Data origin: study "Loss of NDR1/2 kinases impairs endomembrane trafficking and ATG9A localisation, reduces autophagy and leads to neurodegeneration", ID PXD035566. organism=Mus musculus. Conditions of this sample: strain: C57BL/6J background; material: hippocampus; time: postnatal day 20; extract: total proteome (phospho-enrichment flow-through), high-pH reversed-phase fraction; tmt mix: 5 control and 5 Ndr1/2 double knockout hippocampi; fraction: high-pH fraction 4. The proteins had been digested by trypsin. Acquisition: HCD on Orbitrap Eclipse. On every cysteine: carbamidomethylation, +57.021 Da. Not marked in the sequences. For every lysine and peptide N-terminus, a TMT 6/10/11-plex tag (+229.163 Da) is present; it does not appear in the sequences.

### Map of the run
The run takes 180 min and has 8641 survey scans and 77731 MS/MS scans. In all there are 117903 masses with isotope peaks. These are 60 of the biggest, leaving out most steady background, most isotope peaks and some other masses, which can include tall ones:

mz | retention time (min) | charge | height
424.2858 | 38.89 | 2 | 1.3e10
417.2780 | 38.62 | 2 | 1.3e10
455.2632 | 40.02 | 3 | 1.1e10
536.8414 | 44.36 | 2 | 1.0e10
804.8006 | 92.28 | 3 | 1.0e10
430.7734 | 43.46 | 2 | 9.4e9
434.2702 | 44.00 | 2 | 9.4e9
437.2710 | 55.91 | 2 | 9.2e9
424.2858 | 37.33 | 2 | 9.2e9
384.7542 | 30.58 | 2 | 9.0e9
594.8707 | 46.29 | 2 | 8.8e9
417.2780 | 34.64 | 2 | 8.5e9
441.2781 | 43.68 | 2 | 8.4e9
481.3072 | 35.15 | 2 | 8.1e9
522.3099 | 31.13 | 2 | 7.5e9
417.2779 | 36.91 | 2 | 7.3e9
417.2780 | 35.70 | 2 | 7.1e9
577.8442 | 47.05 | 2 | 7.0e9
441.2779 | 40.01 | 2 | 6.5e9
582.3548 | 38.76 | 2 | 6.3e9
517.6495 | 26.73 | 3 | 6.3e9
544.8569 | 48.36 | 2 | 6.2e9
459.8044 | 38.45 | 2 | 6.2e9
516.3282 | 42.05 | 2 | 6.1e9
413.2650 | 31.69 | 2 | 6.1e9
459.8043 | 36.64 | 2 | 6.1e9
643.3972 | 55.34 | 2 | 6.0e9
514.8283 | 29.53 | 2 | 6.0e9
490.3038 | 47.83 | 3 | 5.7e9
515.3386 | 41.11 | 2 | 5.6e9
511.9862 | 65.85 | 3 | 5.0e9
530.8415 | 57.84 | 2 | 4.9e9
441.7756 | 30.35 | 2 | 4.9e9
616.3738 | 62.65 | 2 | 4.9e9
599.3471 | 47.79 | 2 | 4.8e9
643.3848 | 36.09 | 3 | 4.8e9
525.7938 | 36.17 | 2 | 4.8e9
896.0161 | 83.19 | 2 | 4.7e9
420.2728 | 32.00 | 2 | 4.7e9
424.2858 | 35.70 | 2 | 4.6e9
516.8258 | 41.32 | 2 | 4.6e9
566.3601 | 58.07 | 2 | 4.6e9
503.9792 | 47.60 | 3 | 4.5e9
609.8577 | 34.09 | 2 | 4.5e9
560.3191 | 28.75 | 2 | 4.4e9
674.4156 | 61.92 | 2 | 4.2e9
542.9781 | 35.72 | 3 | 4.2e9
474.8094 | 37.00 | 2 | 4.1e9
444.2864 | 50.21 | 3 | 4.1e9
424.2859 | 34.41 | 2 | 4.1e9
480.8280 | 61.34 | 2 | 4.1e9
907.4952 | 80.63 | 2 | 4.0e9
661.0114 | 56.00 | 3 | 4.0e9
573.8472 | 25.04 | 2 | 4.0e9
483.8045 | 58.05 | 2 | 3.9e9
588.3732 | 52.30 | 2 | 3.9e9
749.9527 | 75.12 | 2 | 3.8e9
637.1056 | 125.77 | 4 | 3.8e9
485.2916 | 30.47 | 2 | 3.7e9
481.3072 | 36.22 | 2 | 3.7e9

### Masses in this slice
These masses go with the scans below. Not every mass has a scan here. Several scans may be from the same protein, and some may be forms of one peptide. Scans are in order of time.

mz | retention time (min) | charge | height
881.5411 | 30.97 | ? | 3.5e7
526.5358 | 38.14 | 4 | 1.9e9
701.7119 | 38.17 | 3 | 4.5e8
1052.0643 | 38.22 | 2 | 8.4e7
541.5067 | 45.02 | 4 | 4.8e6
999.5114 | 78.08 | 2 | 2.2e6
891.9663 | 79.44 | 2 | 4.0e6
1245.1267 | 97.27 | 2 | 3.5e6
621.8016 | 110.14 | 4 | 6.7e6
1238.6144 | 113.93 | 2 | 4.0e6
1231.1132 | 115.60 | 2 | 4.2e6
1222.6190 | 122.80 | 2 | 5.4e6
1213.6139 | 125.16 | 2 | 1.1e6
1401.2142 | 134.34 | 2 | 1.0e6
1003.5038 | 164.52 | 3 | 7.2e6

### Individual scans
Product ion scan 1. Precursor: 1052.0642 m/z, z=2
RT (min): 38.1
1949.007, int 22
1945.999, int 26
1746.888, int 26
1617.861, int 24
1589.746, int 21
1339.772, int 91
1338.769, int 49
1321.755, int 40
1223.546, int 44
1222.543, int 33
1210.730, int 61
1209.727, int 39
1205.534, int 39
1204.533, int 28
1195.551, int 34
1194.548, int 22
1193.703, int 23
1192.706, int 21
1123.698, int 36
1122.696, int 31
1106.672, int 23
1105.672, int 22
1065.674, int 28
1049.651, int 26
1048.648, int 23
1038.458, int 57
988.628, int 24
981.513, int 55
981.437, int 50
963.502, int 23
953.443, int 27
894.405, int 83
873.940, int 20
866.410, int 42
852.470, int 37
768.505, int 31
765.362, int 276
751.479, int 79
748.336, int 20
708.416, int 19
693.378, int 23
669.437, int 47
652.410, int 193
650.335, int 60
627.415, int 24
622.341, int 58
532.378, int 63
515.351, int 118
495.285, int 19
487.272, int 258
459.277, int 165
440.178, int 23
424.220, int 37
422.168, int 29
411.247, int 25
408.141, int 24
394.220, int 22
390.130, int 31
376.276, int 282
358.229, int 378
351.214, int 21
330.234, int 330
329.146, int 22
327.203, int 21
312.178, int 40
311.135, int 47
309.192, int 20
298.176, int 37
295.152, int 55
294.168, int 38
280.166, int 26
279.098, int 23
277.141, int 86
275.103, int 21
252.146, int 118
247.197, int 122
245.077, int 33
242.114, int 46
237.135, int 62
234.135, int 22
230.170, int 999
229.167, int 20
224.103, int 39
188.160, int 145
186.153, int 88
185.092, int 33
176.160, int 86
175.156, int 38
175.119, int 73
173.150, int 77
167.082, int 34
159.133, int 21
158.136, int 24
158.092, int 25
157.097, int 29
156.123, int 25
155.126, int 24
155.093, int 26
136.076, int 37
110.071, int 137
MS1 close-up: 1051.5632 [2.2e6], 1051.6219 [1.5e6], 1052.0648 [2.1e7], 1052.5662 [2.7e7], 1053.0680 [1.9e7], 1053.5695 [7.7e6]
Ion assignments:
376.276: y1 +K
532.378: y2 +R
669.437: y3 +H
768.505: y4 +V
1065.674: y7 +PSI
1122.696: y8 +G
1209.727: y9 +S
1338.769: y10 +E
358.229: b1 +Q
487.272: b2 +E
650.335: b3 +Y
765.362: b4 +D
894.405: b5 +E
981.437: b6 +S
1038.458: b7 +G
1222.543: b9 +PS
515.351: y2-NH3
652.410: y3-NH3
751.479: y4-NH3
1048.648: y7-NH3
1105.672: y8-NH3
1192.706: y9-NH3
1321.755: y10-NH3
748.336: b4-NH3
1204.533: b9-H2O
330.234: a1
459.277: a2
622.341: a3
866.410: a5
953.443: a6
1194.548: a9
157.097: int PS-CO
167.082: int PS-H2O
185.092: int PS
224.103: int SGP-H2O
237.135: int VH
242.114: int SGP
245.077: int DE
279.098: int YD
280.166: int PSI-H2O
294.168: int HR
298.176: int PSI
329.146: int SGPS
390.130: int EYD-H2O
408.141: int EYD
110.071: imm(H)
136.076: imm(Y)
230.170: tag ion
1049.651: y7-NH3 M+1
1106.672: y8-NH3 M+1
1123.698: y8 M+1
1193.703: y9-NH3 M+1
1205.534: b9-H2O M+1
1223.546: b9 M+1
Call: QEYDESGPSIVHRK
ID confidence: confident
Protein: Actin, cytoplasmic 1 (Actb, P60710) (or a close relative)

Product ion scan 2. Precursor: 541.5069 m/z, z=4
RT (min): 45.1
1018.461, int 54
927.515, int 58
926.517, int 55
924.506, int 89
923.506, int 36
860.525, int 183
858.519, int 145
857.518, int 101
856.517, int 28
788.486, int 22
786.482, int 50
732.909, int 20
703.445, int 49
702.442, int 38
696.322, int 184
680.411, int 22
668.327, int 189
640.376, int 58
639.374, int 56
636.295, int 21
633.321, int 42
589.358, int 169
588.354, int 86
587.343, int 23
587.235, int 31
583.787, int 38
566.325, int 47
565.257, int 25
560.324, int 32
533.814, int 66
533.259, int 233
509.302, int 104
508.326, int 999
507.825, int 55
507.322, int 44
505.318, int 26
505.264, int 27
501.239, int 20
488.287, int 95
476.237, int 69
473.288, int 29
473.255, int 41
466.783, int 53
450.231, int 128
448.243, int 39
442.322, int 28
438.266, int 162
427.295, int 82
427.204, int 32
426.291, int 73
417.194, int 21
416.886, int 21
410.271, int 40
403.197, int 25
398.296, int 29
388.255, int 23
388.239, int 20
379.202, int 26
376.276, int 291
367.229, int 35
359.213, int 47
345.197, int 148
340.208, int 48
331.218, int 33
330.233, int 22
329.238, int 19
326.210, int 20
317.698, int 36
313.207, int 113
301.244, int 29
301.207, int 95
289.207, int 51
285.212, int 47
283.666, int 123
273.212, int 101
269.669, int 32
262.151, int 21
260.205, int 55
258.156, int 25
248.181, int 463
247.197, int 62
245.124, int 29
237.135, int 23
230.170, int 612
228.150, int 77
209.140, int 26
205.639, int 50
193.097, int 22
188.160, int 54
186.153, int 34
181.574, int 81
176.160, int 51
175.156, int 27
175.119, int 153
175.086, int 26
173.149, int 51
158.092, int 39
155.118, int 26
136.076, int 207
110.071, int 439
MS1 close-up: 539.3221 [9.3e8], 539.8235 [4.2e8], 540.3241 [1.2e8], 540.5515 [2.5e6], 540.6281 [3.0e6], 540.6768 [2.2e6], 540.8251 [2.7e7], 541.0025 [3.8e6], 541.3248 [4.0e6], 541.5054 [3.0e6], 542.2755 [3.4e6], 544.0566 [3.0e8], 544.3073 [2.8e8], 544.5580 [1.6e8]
Ion assignments: nothing assigned
Call: no reliable match

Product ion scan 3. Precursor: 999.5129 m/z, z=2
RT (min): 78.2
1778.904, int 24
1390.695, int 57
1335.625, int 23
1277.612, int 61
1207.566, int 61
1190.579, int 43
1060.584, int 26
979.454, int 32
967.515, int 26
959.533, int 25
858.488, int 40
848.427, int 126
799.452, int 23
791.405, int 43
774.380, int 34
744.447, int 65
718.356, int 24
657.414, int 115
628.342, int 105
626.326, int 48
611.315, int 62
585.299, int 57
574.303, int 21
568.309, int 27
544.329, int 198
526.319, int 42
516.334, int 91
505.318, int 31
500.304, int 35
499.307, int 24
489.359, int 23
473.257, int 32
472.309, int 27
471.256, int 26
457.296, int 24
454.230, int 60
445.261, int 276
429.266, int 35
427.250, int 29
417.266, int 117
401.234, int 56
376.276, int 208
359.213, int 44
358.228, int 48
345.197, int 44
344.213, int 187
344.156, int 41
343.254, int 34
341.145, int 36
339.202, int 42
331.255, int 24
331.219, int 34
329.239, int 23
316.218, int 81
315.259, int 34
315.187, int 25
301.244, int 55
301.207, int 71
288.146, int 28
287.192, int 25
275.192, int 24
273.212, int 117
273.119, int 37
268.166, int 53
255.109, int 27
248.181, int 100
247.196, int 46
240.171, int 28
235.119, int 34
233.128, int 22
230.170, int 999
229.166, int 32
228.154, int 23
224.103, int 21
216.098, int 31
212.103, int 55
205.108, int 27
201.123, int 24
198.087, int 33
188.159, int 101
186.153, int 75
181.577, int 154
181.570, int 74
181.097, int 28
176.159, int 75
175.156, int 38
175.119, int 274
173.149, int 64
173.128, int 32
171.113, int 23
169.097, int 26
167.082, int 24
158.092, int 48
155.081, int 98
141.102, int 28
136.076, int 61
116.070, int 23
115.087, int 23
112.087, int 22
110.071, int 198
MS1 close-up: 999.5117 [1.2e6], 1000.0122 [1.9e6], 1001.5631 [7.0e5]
Ion assignments:
175.119: y1 +R
628.342: y6
791.405: y7 +Y
344.213: b1 +N
445.261: b2 +T
544.329: b3 +V
657.414: b4 +L
744.447: b5 +S
858.488: b7 +GG
959.533: b8 +T
1060.584: b9 +T
158.092: y1-NH3
273.119: y2-NH3
344.156: y3-NH3
611.315: y6-NH3
774.380: y7-NH3
1190.579: y12-CH4SO
1277.612: y13-CH4SO
1390.695: y14-CH4SO
427.250: b2-H2O
526.319: b3-H2O
316.218: a1
417.266: a2
516.334: a3
967.515: prec-CH4SO++
198.087: int GGT-H2O
216.098: int GGT
268.166: int PGI
339.202: int PGIA
454.230: int PGIAD
112.087: imm(R-NH3)
136.076: imm(Y)
230.170: tag ion
Call: NTVLSGGTTM[Oxidation]YPGIADR
ID confidence: tentative
Next best: NTVLSGGTTM[Oxidation]YPGLADR, tentative
Protein: Actin, cytoplasmic 1 (Actb, P60710) (or a close relative)

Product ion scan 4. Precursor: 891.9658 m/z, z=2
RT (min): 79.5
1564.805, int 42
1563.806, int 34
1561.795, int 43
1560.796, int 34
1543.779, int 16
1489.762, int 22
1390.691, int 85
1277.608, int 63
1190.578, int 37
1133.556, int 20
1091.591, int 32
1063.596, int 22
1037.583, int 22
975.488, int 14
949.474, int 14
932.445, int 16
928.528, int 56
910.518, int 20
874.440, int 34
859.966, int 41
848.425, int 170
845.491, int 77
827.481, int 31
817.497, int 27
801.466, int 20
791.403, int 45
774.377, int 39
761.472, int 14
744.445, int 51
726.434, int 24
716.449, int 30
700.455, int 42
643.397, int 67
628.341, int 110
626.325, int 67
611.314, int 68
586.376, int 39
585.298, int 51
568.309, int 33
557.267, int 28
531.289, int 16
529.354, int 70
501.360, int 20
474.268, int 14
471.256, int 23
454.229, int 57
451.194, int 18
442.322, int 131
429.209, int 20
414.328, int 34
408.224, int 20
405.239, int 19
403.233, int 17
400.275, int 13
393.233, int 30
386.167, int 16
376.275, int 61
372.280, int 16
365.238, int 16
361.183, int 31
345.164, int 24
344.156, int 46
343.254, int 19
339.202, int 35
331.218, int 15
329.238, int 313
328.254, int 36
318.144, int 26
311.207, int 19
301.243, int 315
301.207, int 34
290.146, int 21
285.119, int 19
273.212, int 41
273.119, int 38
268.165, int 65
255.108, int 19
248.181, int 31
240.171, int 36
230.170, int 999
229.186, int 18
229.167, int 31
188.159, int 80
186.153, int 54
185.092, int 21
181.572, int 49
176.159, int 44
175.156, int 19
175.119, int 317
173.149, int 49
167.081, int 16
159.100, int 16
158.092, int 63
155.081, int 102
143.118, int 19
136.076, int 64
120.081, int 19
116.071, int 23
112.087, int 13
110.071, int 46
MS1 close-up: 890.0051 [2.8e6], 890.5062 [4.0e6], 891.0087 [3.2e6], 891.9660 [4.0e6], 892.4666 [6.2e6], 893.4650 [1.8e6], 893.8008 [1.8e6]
Ion assignments:
175.119: y1 +R
290.146: y2 +D
361.183: y3 +A
474.268: y4 +I
531.289: y5 +G
628.341: y6 +P
791.403: y7 +Y
329.238: b1 +V
442.322: b2 +L
529.354: b3 +S
586.376: b4 +G
643.397: b5 +G
744.445: b6 +T
845.491: b7 +T
158.092: y1-NH3
273.119: y2-NH3
344.156: y3-NH3
611.314: y6-NH3
774.377: y7-NH3
874.440: y8-CH4SO
975.488: y9-CH4SO
1133.556: y11-CH4SO
1190.578: y12-CH4SO
1277.608: y13-CH4SO
1390.691: y14-CH4SO
726.434: b6-H2O
827.481: b7-H2O
928.528: b8-CH4SO
1091.591: b9-CH4SO
301.243: a1
414.328: a2
501.360: a3
716.449: a6
817.497: a7
859.966: prec-CH4SO++
268.165: int PGI
318.144: int YPG
339.202: int PGIA
454.229: int PGIAD
112.087: imm(R-NH3)
136.076: imm(Y)
230.170: tag ion
Call: VLSGGTTM[Oxidation]YPGIADR
ID confidence: tentative
Next best: VLSGGTTM[Oxidation]YPGLADR, tentative
Protein: Actin, cytoplasmic 1 (Actb, P60710) (or a close relative)

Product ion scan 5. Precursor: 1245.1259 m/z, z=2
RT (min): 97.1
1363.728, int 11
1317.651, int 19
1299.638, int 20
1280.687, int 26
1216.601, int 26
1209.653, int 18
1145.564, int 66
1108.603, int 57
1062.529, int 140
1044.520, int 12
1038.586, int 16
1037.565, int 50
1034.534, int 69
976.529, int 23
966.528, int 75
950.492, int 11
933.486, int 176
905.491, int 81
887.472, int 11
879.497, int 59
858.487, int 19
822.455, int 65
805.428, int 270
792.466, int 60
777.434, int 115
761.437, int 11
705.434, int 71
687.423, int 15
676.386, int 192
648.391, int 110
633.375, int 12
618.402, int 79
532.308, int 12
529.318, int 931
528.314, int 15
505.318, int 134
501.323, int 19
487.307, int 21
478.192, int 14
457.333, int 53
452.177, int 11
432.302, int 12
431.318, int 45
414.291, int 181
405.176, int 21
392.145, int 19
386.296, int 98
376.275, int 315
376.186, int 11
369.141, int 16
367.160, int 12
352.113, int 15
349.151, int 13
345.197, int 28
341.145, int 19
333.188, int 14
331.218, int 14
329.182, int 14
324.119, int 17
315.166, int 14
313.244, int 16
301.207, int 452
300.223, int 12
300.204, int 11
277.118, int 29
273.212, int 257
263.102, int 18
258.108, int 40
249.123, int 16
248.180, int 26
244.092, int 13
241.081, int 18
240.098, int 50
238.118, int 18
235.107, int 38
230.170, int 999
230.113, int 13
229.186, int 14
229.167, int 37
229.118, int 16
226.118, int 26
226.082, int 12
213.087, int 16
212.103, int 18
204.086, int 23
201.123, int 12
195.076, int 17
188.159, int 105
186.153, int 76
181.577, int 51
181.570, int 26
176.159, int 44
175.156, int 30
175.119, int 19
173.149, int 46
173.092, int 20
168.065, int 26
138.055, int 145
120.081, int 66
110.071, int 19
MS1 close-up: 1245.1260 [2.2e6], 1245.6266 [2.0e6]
Ion assignments:
376.275: y1 +K
505.318: y2 +E
618.402: y3 +L
705.434: y4 +S
792.466: y5 +S
879.497: y6 +S
966.528: y7 +S
1037.565: y8 +A
1108.603: y9 +A
1209.653: y10 +T
1280.687: y11 +A
301.207: b1 +A
414.291: b2 +L
529.318: b3 +D
676.386: b4 +F
805.428: b5 +E
933.486: b6 +Q
1062.529: b7 +E
487.307: y2-H2O
687.423: y4-H2O
1363.728: y12-CH4SO
1044.520: b7-H2O
1145.564: b8-CH4SO
1216.601: b9-CH4SO
1317.651: b10-CH4SO
273.212: a1
386.296: a2
501.323: a3
648.391: a4
777.434: a5
905.491: a6
1034.534: a7
173.092: int AT
201.123: int SL
212.103: int AAS-H2O
229.118: int LD
230.113: int AAS
235.107: int DF-CO
240.098: int EQ-H2O
249.123: int FE-CO
258.108: int EQ
263.102: int DF
277.118: int FE
315.166: int ATAA
376.186: int LDF
392.145: int DFE
405.176: int FEQ
120.081: imm(F)
230.170: tag ion
Call: ALDFEQEM[Oxidation]ATAASSSSLEK
ID confidence: confident
Protein: Actin, cytoplasmic 1 (Actb, P60710) (or a close relative)

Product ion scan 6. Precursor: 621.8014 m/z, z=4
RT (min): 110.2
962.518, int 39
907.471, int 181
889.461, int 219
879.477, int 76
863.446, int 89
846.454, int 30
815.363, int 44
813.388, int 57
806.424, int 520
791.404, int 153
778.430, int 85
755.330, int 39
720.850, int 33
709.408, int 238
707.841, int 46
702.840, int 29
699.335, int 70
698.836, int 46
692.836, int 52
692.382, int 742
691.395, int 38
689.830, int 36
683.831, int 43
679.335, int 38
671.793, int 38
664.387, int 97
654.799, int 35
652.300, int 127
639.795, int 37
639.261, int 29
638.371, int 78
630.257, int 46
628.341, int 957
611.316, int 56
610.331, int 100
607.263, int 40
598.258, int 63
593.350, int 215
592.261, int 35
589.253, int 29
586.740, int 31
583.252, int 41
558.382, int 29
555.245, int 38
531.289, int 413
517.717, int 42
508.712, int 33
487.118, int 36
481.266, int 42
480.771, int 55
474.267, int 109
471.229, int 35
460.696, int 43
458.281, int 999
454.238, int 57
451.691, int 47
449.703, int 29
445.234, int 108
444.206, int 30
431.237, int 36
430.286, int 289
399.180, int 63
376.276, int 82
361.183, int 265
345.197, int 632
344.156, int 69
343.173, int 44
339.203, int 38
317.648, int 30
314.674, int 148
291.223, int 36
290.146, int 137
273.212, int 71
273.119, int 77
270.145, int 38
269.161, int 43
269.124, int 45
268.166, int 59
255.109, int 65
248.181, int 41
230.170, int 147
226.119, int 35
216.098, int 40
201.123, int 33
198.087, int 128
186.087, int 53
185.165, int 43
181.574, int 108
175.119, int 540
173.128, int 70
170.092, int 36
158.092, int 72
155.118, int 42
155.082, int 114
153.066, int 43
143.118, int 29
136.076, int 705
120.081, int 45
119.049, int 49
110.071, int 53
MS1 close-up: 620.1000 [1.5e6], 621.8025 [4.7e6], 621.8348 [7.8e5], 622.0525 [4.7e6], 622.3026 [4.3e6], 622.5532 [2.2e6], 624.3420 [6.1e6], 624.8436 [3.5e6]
Ion assignments: nothing assigned
Call: no reliable match

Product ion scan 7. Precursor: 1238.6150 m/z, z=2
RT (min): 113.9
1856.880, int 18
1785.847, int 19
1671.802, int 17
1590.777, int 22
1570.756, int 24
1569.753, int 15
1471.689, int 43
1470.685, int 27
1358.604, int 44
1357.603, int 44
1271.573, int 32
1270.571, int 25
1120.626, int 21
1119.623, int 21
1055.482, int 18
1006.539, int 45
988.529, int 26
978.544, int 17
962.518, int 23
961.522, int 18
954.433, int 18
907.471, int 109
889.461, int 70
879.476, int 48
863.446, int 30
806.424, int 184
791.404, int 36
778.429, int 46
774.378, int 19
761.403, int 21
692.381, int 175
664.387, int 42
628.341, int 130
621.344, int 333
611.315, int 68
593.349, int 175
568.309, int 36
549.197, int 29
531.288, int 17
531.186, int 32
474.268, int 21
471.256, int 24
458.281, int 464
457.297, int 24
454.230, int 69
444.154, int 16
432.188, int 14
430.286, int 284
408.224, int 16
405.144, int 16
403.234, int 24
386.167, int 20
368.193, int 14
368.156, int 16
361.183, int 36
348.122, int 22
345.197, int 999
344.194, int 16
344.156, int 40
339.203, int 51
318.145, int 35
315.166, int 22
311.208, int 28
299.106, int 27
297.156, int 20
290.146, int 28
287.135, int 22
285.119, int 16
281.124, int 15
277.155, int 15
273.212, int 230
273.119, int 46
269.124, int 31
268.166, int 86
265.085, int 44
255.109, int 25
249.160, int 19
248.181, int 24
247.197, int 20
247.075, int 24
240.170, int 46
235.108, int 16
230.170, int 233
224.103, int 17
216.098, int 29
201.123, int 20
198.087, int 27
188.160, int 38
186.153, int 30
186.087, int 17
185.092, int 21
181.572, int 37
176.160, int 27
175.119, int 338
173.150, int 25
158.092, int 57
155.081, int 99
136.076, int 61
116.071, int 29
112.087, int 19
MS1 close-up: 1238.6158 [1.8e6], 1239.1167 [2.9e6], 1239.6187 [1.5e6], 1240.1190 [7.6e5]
Ion assignments:
175.119: y1 +R
290.146: y2 +D
361.183: y3 +A
474.268: y4 +I
531.288: y5 +G
628.341: y6 +P
791.404: y7 +Y
954.433: y8 +M[Dioxidation]
1055.482: y9 +T
1270.571: y12 +GGT
1357.603: y13 +S
1470.685: y14 +L
1569.753: y15 +V
345.197: b1 +D
458.281: b2 +L
621.344: b3 +Y
692.381: b4 +A
806.424: b5 +N
907.471: b6 +T
1006.539: b7 +V
1119.623: b8 +L
158.092: y1-NH3
273.119: y2-NH3
344.156: y3-NH3
611.315: y6-NH3
774.378: y7-NH3
889.461: b6-H2O
988.529: b7-H2O
430.286: a2
593.349: a3
664.387: a4
778.429: a5
879.476: a6
978.544: a7
155.081: int PG
186.087: int AN
198.087: int NT-H2O
201.123: int TV
216.098: int NT
235.108: int YA
247.075: int TM[Dioxidation]-H2O
249.160: int LY-CO
265.085: int TM[Dioxidation]
268.166: int PGI
269.124: int ANT-H2O
277.155: int LY
287.135: int ANT
297.156: int NTV-H2O
315.166: int NTV
318.145: int YPG
339.203: int PGIA
454.230: int PGIAD
112.087: imm(R-NH3)
136.076: imm(Y)
230.170: tag ion
1120.626: b8 M+1
1271.573: y12 M+1
1358.604: y13 M+1
1471.689: y14 M+1
1570.756: y15 M+1
Call: DLYANTVLSGGTTM[Dioxidation]YPGIADR
ID confidence: tentative
Next best: DLYANTVLSGGTTM[Dioxidation]YPGLADR, tentative
Protein: Actin, cytoplasmic 1 (Actb, P60710) (or a close relative)

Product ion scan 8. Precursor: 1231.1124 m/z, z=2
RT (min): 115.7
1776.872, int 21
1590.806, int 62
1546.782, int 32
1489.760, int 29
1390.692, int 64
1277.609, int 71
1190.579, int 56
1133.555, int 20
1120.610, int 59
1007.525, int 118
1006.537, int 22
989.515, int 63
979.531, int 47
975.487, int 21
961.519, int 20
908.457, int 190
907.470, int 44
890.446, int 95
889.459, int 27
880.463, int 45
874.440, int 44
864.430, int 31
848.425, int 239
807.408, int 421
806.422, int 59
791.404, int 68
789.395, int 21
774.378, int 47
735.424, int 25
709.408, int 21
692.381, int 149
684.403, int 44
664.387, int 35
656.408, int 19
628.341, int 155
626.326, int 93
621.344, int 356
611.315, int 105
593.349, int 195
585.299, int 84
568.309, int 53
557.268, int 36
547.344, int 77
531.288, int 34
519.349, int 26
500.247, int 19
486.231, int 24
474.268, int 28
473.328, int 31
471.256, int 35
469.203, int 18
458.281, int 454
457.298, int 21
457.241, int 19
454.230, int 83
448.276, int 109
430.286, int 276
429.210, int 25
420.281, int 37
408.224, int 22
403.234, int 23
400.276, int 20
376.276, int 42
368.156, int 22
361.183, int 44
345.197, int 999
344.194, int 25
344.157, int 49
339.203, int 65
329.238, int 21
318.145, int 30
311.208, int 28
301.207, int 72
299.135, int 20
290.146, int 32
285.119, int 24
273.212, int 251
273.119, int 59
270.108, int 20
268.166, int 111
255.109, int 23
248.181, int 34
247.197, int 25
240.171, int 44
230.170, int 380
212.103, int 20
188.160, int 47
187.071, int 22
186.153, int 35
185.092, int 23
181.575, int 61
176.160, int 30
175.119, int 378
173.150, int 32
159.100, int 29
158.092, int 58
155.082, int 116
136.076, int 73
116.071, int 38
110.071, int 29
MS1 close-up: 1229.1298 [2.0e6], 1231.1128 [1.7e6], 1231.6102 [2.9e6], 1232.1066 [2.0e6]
Ion assignments:
175.119: y1 +R
290.146: y2 +D
361.183: y3 +A
474.268: y4 +I
531.288: y5 +G
628.341: y6 +P
791.404: y7 +Y
345.197: b1 +D
458.281: b2 +L
621.344: b3 +Y
692.381: b4 +A
807.408: b5 +N[Deamidated]
908.457: b6 +T
1007.525: b7 +V
1120.610: b8 +L
158.092: y1-NH3
273.119: y2-NH3
344.157: y3-NH3
457.241: y4-NH3
611.315: y6-NH3
774.378: y7-NH3
874.440: y8-CH4SO
975.487: y9-CH4SO
1133.555: y11-CH4SO
1190.579: y12-CH4SO
1277.609: y13-CH4SO
1390.692: y14-CH4SO
1489.760: y15-CH4SO
1590.806: y16-CH4SO
1776.872: y18-CH4SO
789.395: b5-H2O
890.446: b6-H2O
989.515: b7-H2O
430.286: a2
593.349: a3
664.387: a4
880.463: a6
979.531: a7
155.082: int PG
187.071: int AN[Deamidated]
268.166: int PGI
318.145: int YPG
339.203: int PGIA
454.230: int PGIAD
136.076: imm(Y)
230.170: tag ion
Call: DLYAN[Deamidated]TVLSGGTTM[Oxidation]YPGIADR
ID confidence: tentative
Next best: DLYAN[Deamidated]TVLSGGTTM[Oxidation]YPGLADR, tentative
Protein: Actin, cytoplasmic 1 (Actb, P60710) (or a close relative)

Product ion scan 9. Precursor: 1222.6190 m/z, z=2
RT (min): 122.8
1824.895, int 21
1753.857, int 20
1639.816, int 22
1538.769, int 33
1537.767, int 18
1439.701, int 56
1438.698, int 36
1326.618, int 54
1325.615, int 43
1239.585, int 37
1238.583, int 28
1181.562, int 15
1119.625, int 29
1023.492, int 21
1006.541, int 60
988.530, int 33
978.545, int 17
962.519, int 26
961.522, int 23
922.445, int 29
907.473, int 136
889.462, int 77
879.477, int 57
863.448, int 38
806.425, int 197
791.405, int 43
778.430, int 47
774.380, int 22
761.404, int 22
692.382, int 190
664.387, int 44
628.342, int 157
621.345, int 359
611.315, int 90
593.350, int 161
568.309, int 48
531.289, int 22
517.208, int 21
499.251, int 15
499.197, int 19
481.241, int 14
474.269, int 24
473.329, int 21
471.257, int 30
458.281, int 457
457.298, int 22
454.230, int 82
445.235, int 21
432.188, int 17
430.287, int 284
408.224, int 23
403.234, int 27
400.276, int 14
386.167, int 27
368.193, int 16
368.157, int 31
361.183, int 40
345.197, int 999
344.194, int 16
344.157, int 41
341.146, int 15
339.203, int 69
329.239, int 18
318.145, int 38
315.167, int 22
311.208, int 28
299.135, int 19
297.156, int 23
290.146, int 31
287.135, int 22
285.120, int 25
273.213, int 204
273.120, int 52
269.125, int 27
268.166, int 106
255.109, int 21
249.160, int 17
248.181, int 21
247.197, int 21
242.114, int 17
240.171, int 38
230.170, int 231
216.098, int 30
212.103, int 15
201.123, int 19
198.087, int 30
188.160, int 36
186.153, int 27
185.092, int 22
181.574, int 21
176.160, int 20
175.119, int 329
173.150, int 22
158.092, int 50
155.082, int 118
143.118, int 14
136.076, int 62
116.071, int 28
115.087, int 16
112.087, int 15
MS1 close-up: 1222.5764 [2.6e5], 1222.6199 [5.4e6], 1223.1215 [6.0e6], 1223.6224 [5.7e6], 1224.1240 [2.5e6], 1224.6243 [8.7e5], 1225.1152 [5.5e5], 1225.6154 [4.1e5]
Ion assignments:
175.119: y1 +R
290.146: y2 +D
361.183: y3 +A
474.269: y4 +I
531.289: y5 +G
628.342: y6 +P
791.405: y7 +Y
922.445: y8 +M
1023.492: y9 +T
1181.562: y11 +GT
1238.583: y12 +G
1325.615: y13 +S
1438.698: y14 +L
1537.767: y15 +V
345.197: b1 +D
458.281: b2 +L
621.345: b3 +Y
692.382: b4 +A
806.425: b5 +N
907.473: b6 +T
1006.541: b7 +V
1119.625: b8 +L
158.092: y1-NH3
273.120: y2-NH3
344.157: y3-NH3
611.315: y6-NH3
774.380: y7-NH3
889.462: b6-H2O
988.530: b7-H2O
430.287: a2
593.350: a3
664.387: a4
778.430: a5
879.477: a6
978.545: a7
155.082: int PG
198.087: int NT-H2O
201.123: int TV
216.098: int NT
268.166: int PGI
269.125: int ANT-H2O
287.135: int ANT
297.156: int NTV-H2O
315.167: int NTV
318.145: int YPG
339.203: int PGIA
454.230: int PGIAD
112.087: imm(R-NH3)
136.076: imm(Y)
230.170: tag ion
1239.585: y12 M+1
1326.618: y13 M+1
1439.701: y14 M+1
1538.769: y15 M+1
Call: DLYANTVLSGGTTMYPGIADR
ID confidence: tentative
Next best: DLYANTVLSGGTTMYPGLADR, tentative
Protein: Actin, cytoplasmic 1 (Actb, P60710) (or a close relative)

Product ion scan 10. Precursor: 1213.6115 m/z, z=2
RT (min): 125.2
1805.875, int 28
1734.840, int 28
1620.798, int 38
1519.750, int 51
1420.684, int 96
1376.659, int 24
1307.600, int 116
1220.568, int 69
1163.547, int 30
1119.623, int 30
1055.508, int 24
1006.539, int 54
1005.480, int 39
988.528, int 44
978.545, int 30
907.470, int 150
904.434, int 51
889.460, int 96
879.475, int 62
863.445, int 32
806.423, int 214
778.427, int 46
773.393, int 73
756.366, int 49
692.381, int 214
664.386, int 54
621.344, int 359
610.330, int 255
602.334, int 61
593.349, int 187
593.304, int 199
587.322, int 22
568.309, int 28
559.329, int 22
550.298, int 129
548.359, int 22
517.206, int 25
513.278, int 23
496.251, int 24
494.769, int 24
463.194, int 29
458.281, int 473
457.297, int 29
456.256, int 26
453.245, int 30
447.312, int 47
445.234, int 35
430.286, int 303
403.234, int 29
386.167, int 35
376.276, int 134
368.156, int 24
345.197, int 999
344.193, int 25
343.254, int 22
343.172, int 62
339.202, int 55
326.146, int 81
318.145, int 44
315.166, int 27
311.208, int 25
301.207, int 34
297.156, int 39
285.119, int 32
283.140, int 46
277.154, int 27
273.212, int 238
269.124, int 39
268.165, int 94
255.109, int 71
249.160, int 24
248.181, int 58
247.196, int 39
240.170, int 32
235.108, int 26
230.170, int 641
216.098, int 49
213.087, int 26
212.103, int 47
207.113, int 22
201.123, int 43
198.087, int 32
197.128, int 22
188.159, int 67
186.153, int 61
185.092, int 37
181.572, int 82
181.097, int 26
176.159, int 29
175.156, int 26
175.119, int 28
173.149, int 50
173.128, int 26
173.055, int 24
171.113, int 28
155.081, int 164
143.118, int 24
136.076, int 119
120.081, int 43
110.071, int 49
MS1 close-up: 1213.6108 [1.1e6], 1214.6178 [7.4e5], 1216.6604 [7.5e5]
Ion assignments:
175.119: y1 +R
343.172: y3 +AD[Dehydrated]
456.256: y4 +I
513.278: y5 +G
610.330: y6 +P
773.393: y7 +Y
904.434: y8 +M
1005.480: y9 +T
1163.547: y11 +GT
1220.568: y12 +G
1307.600: y13 +S
1420.684: y14 +L
1519.750: y15 +V
1620.798: y16 +T
1734.840: y17 +N
1805.875: y18 +A
345.197: b1 +D
458.281: b2 +L
621.344: b3 +Y
692.381: b4 +A
806.423: b5 +N
907.470: b6 +T
1006.539: b7 +V
1119.623: b8 +L
255.109: y2-NH3
326.146: y3-NH3
496.251: y5-NH3
593.304: y6-NH3
756.366: y7-NH3
889.460: b6-H2O
988.528: b7-H2O
430.286: a2
593.349: a3
664.386: a4
778.427: a5
879.475: a6
978.545: a7
143.118: int GI-CO
155.081: int PG
171.113: int GI
173.128: int TV-CO
198.087: int NT-H2O
201.123: int TV
207.113: int YA-CO
216.098: int NT
235.108: int YA
249.160: int LY-CO
268.165: int PGI
277.154: int LY
297.156: int NTV-H2O
315.166: int NTV
318.145: int YPG
339.202: int PGIA
136.076: imm(Y)
230.170: tag ion
Call: DLYANTVLSGGTTMYPGIAD[Dehydrated]R
ID confidence: tentative
Next best: DLYANTVLSGGTTMYPGLAD[Dehydrated]R, tentative
Protein: Actin, cytoplasmic 1 (Actb, P60710) (or a close relative)

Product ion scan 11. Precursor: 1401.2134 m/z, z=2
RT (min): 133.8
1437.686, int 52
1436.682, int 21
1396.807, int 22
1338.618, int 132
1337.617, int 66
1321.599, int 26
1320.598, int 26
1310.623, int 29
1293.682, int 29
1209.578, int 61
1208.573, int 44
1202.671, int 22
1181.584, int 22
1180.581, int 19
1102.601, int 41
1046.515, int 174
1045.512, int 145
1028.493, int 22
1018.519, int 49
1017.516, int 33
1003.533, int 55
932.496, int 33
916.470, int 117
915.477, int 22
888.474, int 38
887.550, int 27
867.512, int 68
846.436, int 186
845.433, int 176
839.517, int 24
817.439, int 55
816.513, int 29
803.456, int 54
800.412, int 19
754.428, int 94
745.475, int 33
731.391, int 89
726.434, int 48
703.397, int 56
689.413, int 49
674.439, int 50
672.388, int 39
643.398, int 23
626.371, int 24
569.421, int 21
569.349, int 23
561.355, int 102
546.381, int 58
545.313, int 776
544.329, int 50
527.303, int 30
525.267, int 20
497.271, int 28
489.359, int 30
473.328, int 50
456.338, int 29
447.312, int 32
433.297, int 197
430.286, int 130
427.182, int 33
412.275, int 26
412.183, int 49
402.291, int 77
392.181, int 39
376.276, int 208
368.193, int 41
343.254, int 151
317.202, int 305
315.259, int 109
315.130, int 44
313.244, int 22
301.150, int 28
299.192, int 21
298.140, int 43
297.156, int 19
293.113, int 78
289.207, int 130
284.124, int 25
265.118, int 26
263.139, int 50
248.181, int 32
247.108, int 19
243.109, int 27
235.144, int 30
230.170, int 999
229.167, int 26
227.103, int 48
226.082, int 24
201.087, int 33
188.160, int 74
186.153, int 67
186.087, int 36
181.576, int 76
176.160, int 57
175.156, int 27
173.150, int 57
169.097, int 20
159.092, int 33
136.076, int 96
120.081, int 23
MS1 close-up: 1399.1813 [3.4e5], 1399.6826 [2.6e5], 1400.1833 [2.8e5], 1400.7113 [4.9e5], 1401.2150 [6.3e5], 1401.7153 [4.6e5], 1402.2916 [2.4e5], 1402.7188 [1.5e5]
Ion assignments: nothing assigned
Call: no reliable match
Part of the spectrum fits: SLDWNAEYEVYVVAENQQGK (2+), giving y1 376.276, b2 430.286, y2 433.297, b3 545.313, y3 561.355, y4 689.413, b4 731.391, y5 803.456, b5 845.433, b6 916.470, y6 932.496, y7 1003.533, b7 1045.512, y8 1102.601, b8 1208.573, b9 1337.617, b10 1436.682

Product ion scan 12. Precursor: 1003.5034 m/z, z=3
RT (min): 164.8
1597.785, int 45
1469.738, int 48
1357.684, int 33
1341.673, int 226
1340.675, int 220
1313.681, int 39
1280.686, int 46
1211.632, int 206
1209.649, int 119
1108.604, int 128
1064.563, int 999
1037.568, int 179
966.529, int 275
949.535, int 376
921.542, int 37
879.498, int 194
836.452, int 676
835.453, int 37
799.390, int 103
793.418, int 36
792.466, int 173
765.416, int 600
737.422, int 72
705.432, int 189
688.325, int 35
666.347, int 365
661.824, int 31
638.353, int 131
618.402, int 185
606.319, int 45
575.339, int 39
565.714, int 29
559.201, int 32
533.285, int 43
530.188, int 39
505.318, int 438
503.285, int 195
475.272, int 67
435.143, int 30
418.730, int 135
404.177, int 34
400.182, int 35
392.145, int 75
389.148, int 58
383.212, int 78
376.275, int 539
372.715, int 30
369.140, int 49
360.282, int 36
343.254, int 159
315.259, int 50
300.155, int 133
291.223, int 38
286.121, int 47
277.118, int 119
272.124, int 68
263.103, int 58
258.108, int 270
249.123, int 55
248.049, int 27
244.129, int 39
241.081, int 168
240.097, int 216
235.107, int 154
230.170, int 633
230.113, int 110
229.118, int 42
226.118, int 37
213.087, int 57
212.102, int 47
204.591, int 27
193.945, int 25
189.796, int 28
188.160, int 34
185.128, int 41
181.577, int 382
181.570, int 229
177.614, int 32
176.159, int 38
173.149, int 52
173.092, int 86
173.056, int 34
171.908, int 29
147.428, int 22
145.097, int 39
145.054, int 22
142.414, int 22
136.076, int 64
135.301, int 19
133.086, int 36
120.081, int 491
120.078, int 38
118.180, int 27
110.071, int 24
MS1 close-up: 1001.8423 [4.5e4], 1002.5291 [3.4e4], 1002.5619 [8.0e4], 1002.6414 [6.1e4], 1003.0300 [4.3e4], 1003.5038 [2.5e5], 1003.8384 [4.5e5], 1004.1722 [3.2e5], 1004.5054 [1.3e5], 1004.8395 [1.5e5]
Compared with scan 5, the neutral mass is about 519.25 Da heavier. The peaks in common include that scan's y4, y5, y6, y7, y8, y9, y10 and y11.
Ion assignments:
376.275: y1 +K
505.318: y2 +E
618.402: y3 +L
705.432: y4 +S
792.466: y5 +S
879.498: y6 +S
966.529: y7 +S
1037.568: y8 +A
1108.604: y9 +A
1209.649: y10 +T
1280.686: y11 +A
343.254: b1 +L
503.285: b2 +C
666.347: b3 +Y
765.416: b4 +V
836.452: b5 +A
949.535: b6 +L
1064.563: b7 +D
1211.632: b8 +F
1340.675: b9 +E
1597.785: b11 +QE
315.259: a1
638.353: a3
737.422: a4
921.542: a6
145.097: int AT-CO
173.092: int AT
185.128: int AL
212.102: int AAS-H2O
226.118: int ATA-H2O
229.118: int LD
230.113: int AAS
235.107: int DF-CO
240.097: int EQ-H2O
244.129: int ATA
249.123: int FE-CO
258.108: int EQ
263.103: int DF
277.118: int FE
300.155: int ALD
389.148: int QEM
392.145: int DFE
120.081: imm(F)
136.076: imm(Y)
230.170: tag ion
1341.673: b9 M+1
Call: LCYVALDFEQEMATAASSSSLEK
ID confidence: confident
Protein: Actin, cytoplasmic 1 (Actb, P60710) (or a close relative)

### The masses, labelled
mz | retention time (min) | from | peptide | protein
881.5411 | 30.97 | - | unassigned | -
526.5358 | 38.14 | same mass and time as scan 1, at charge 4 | QEYDESGPSIVHRK | Actb (or a close relative)
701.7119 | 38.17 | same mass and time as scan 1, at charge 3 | QEYDESGPSIVHRK | Actb (or a close relative)
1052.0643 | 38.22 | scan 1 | QEYDESGPSIVHRK | Actb (or a close relative)
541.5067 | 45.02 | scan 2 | unassigned | -
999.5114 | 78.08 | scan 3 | NTVLSGGTTM[Oxidation]YPGIADR (I or L uncertain) | Actb (or a close relative)
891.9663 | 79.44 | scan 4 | VLSGGTTM[Oxidation]YPGIADR (I or L uncertain) | Actb (or a close relative)
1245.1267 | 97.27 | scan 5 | ALDFEQEM[Oxidation]ATAASSSSLEK | Actb (or a close relative)
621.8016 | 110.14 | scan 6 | unassigned | -
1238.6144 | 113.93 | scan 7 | DLYANTVLSGGTTM[Dioxidation]YPGIADR (I or L uncertain) | Actb (or a close relative)
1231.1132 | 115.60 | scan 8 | DLYAN[Deamidated]TVLSGGTTM[Oxidation]YPGIADR (I or L uncertain) | Actb (or a close relative)
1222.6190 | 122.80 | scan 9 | DLYANTVLSGGTTMYPGIADR (I or L uncertain) | Actb (or a close relative)
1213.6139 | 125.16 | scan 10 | DLYANTVLSGGTTMYPGIAD[Dehydrated]R (I or L uncertain) | Actb (or a close relative)
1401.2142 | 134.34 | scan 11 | unassigned | -
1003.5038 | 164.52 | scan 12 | LCYVALDFEQEMATAASSSSLEK | Actb (or a close relative)

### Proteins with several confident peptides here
- Scans 1, 3, 4, 5, 7, 8, 9, 10 and 12: 6 peptides of Actin, cytoplasmic 1 (Actb, P60710). These scans cover residues 216-238, 292-312 and 360-373 of its 375 residues. Each could also come from a close relative.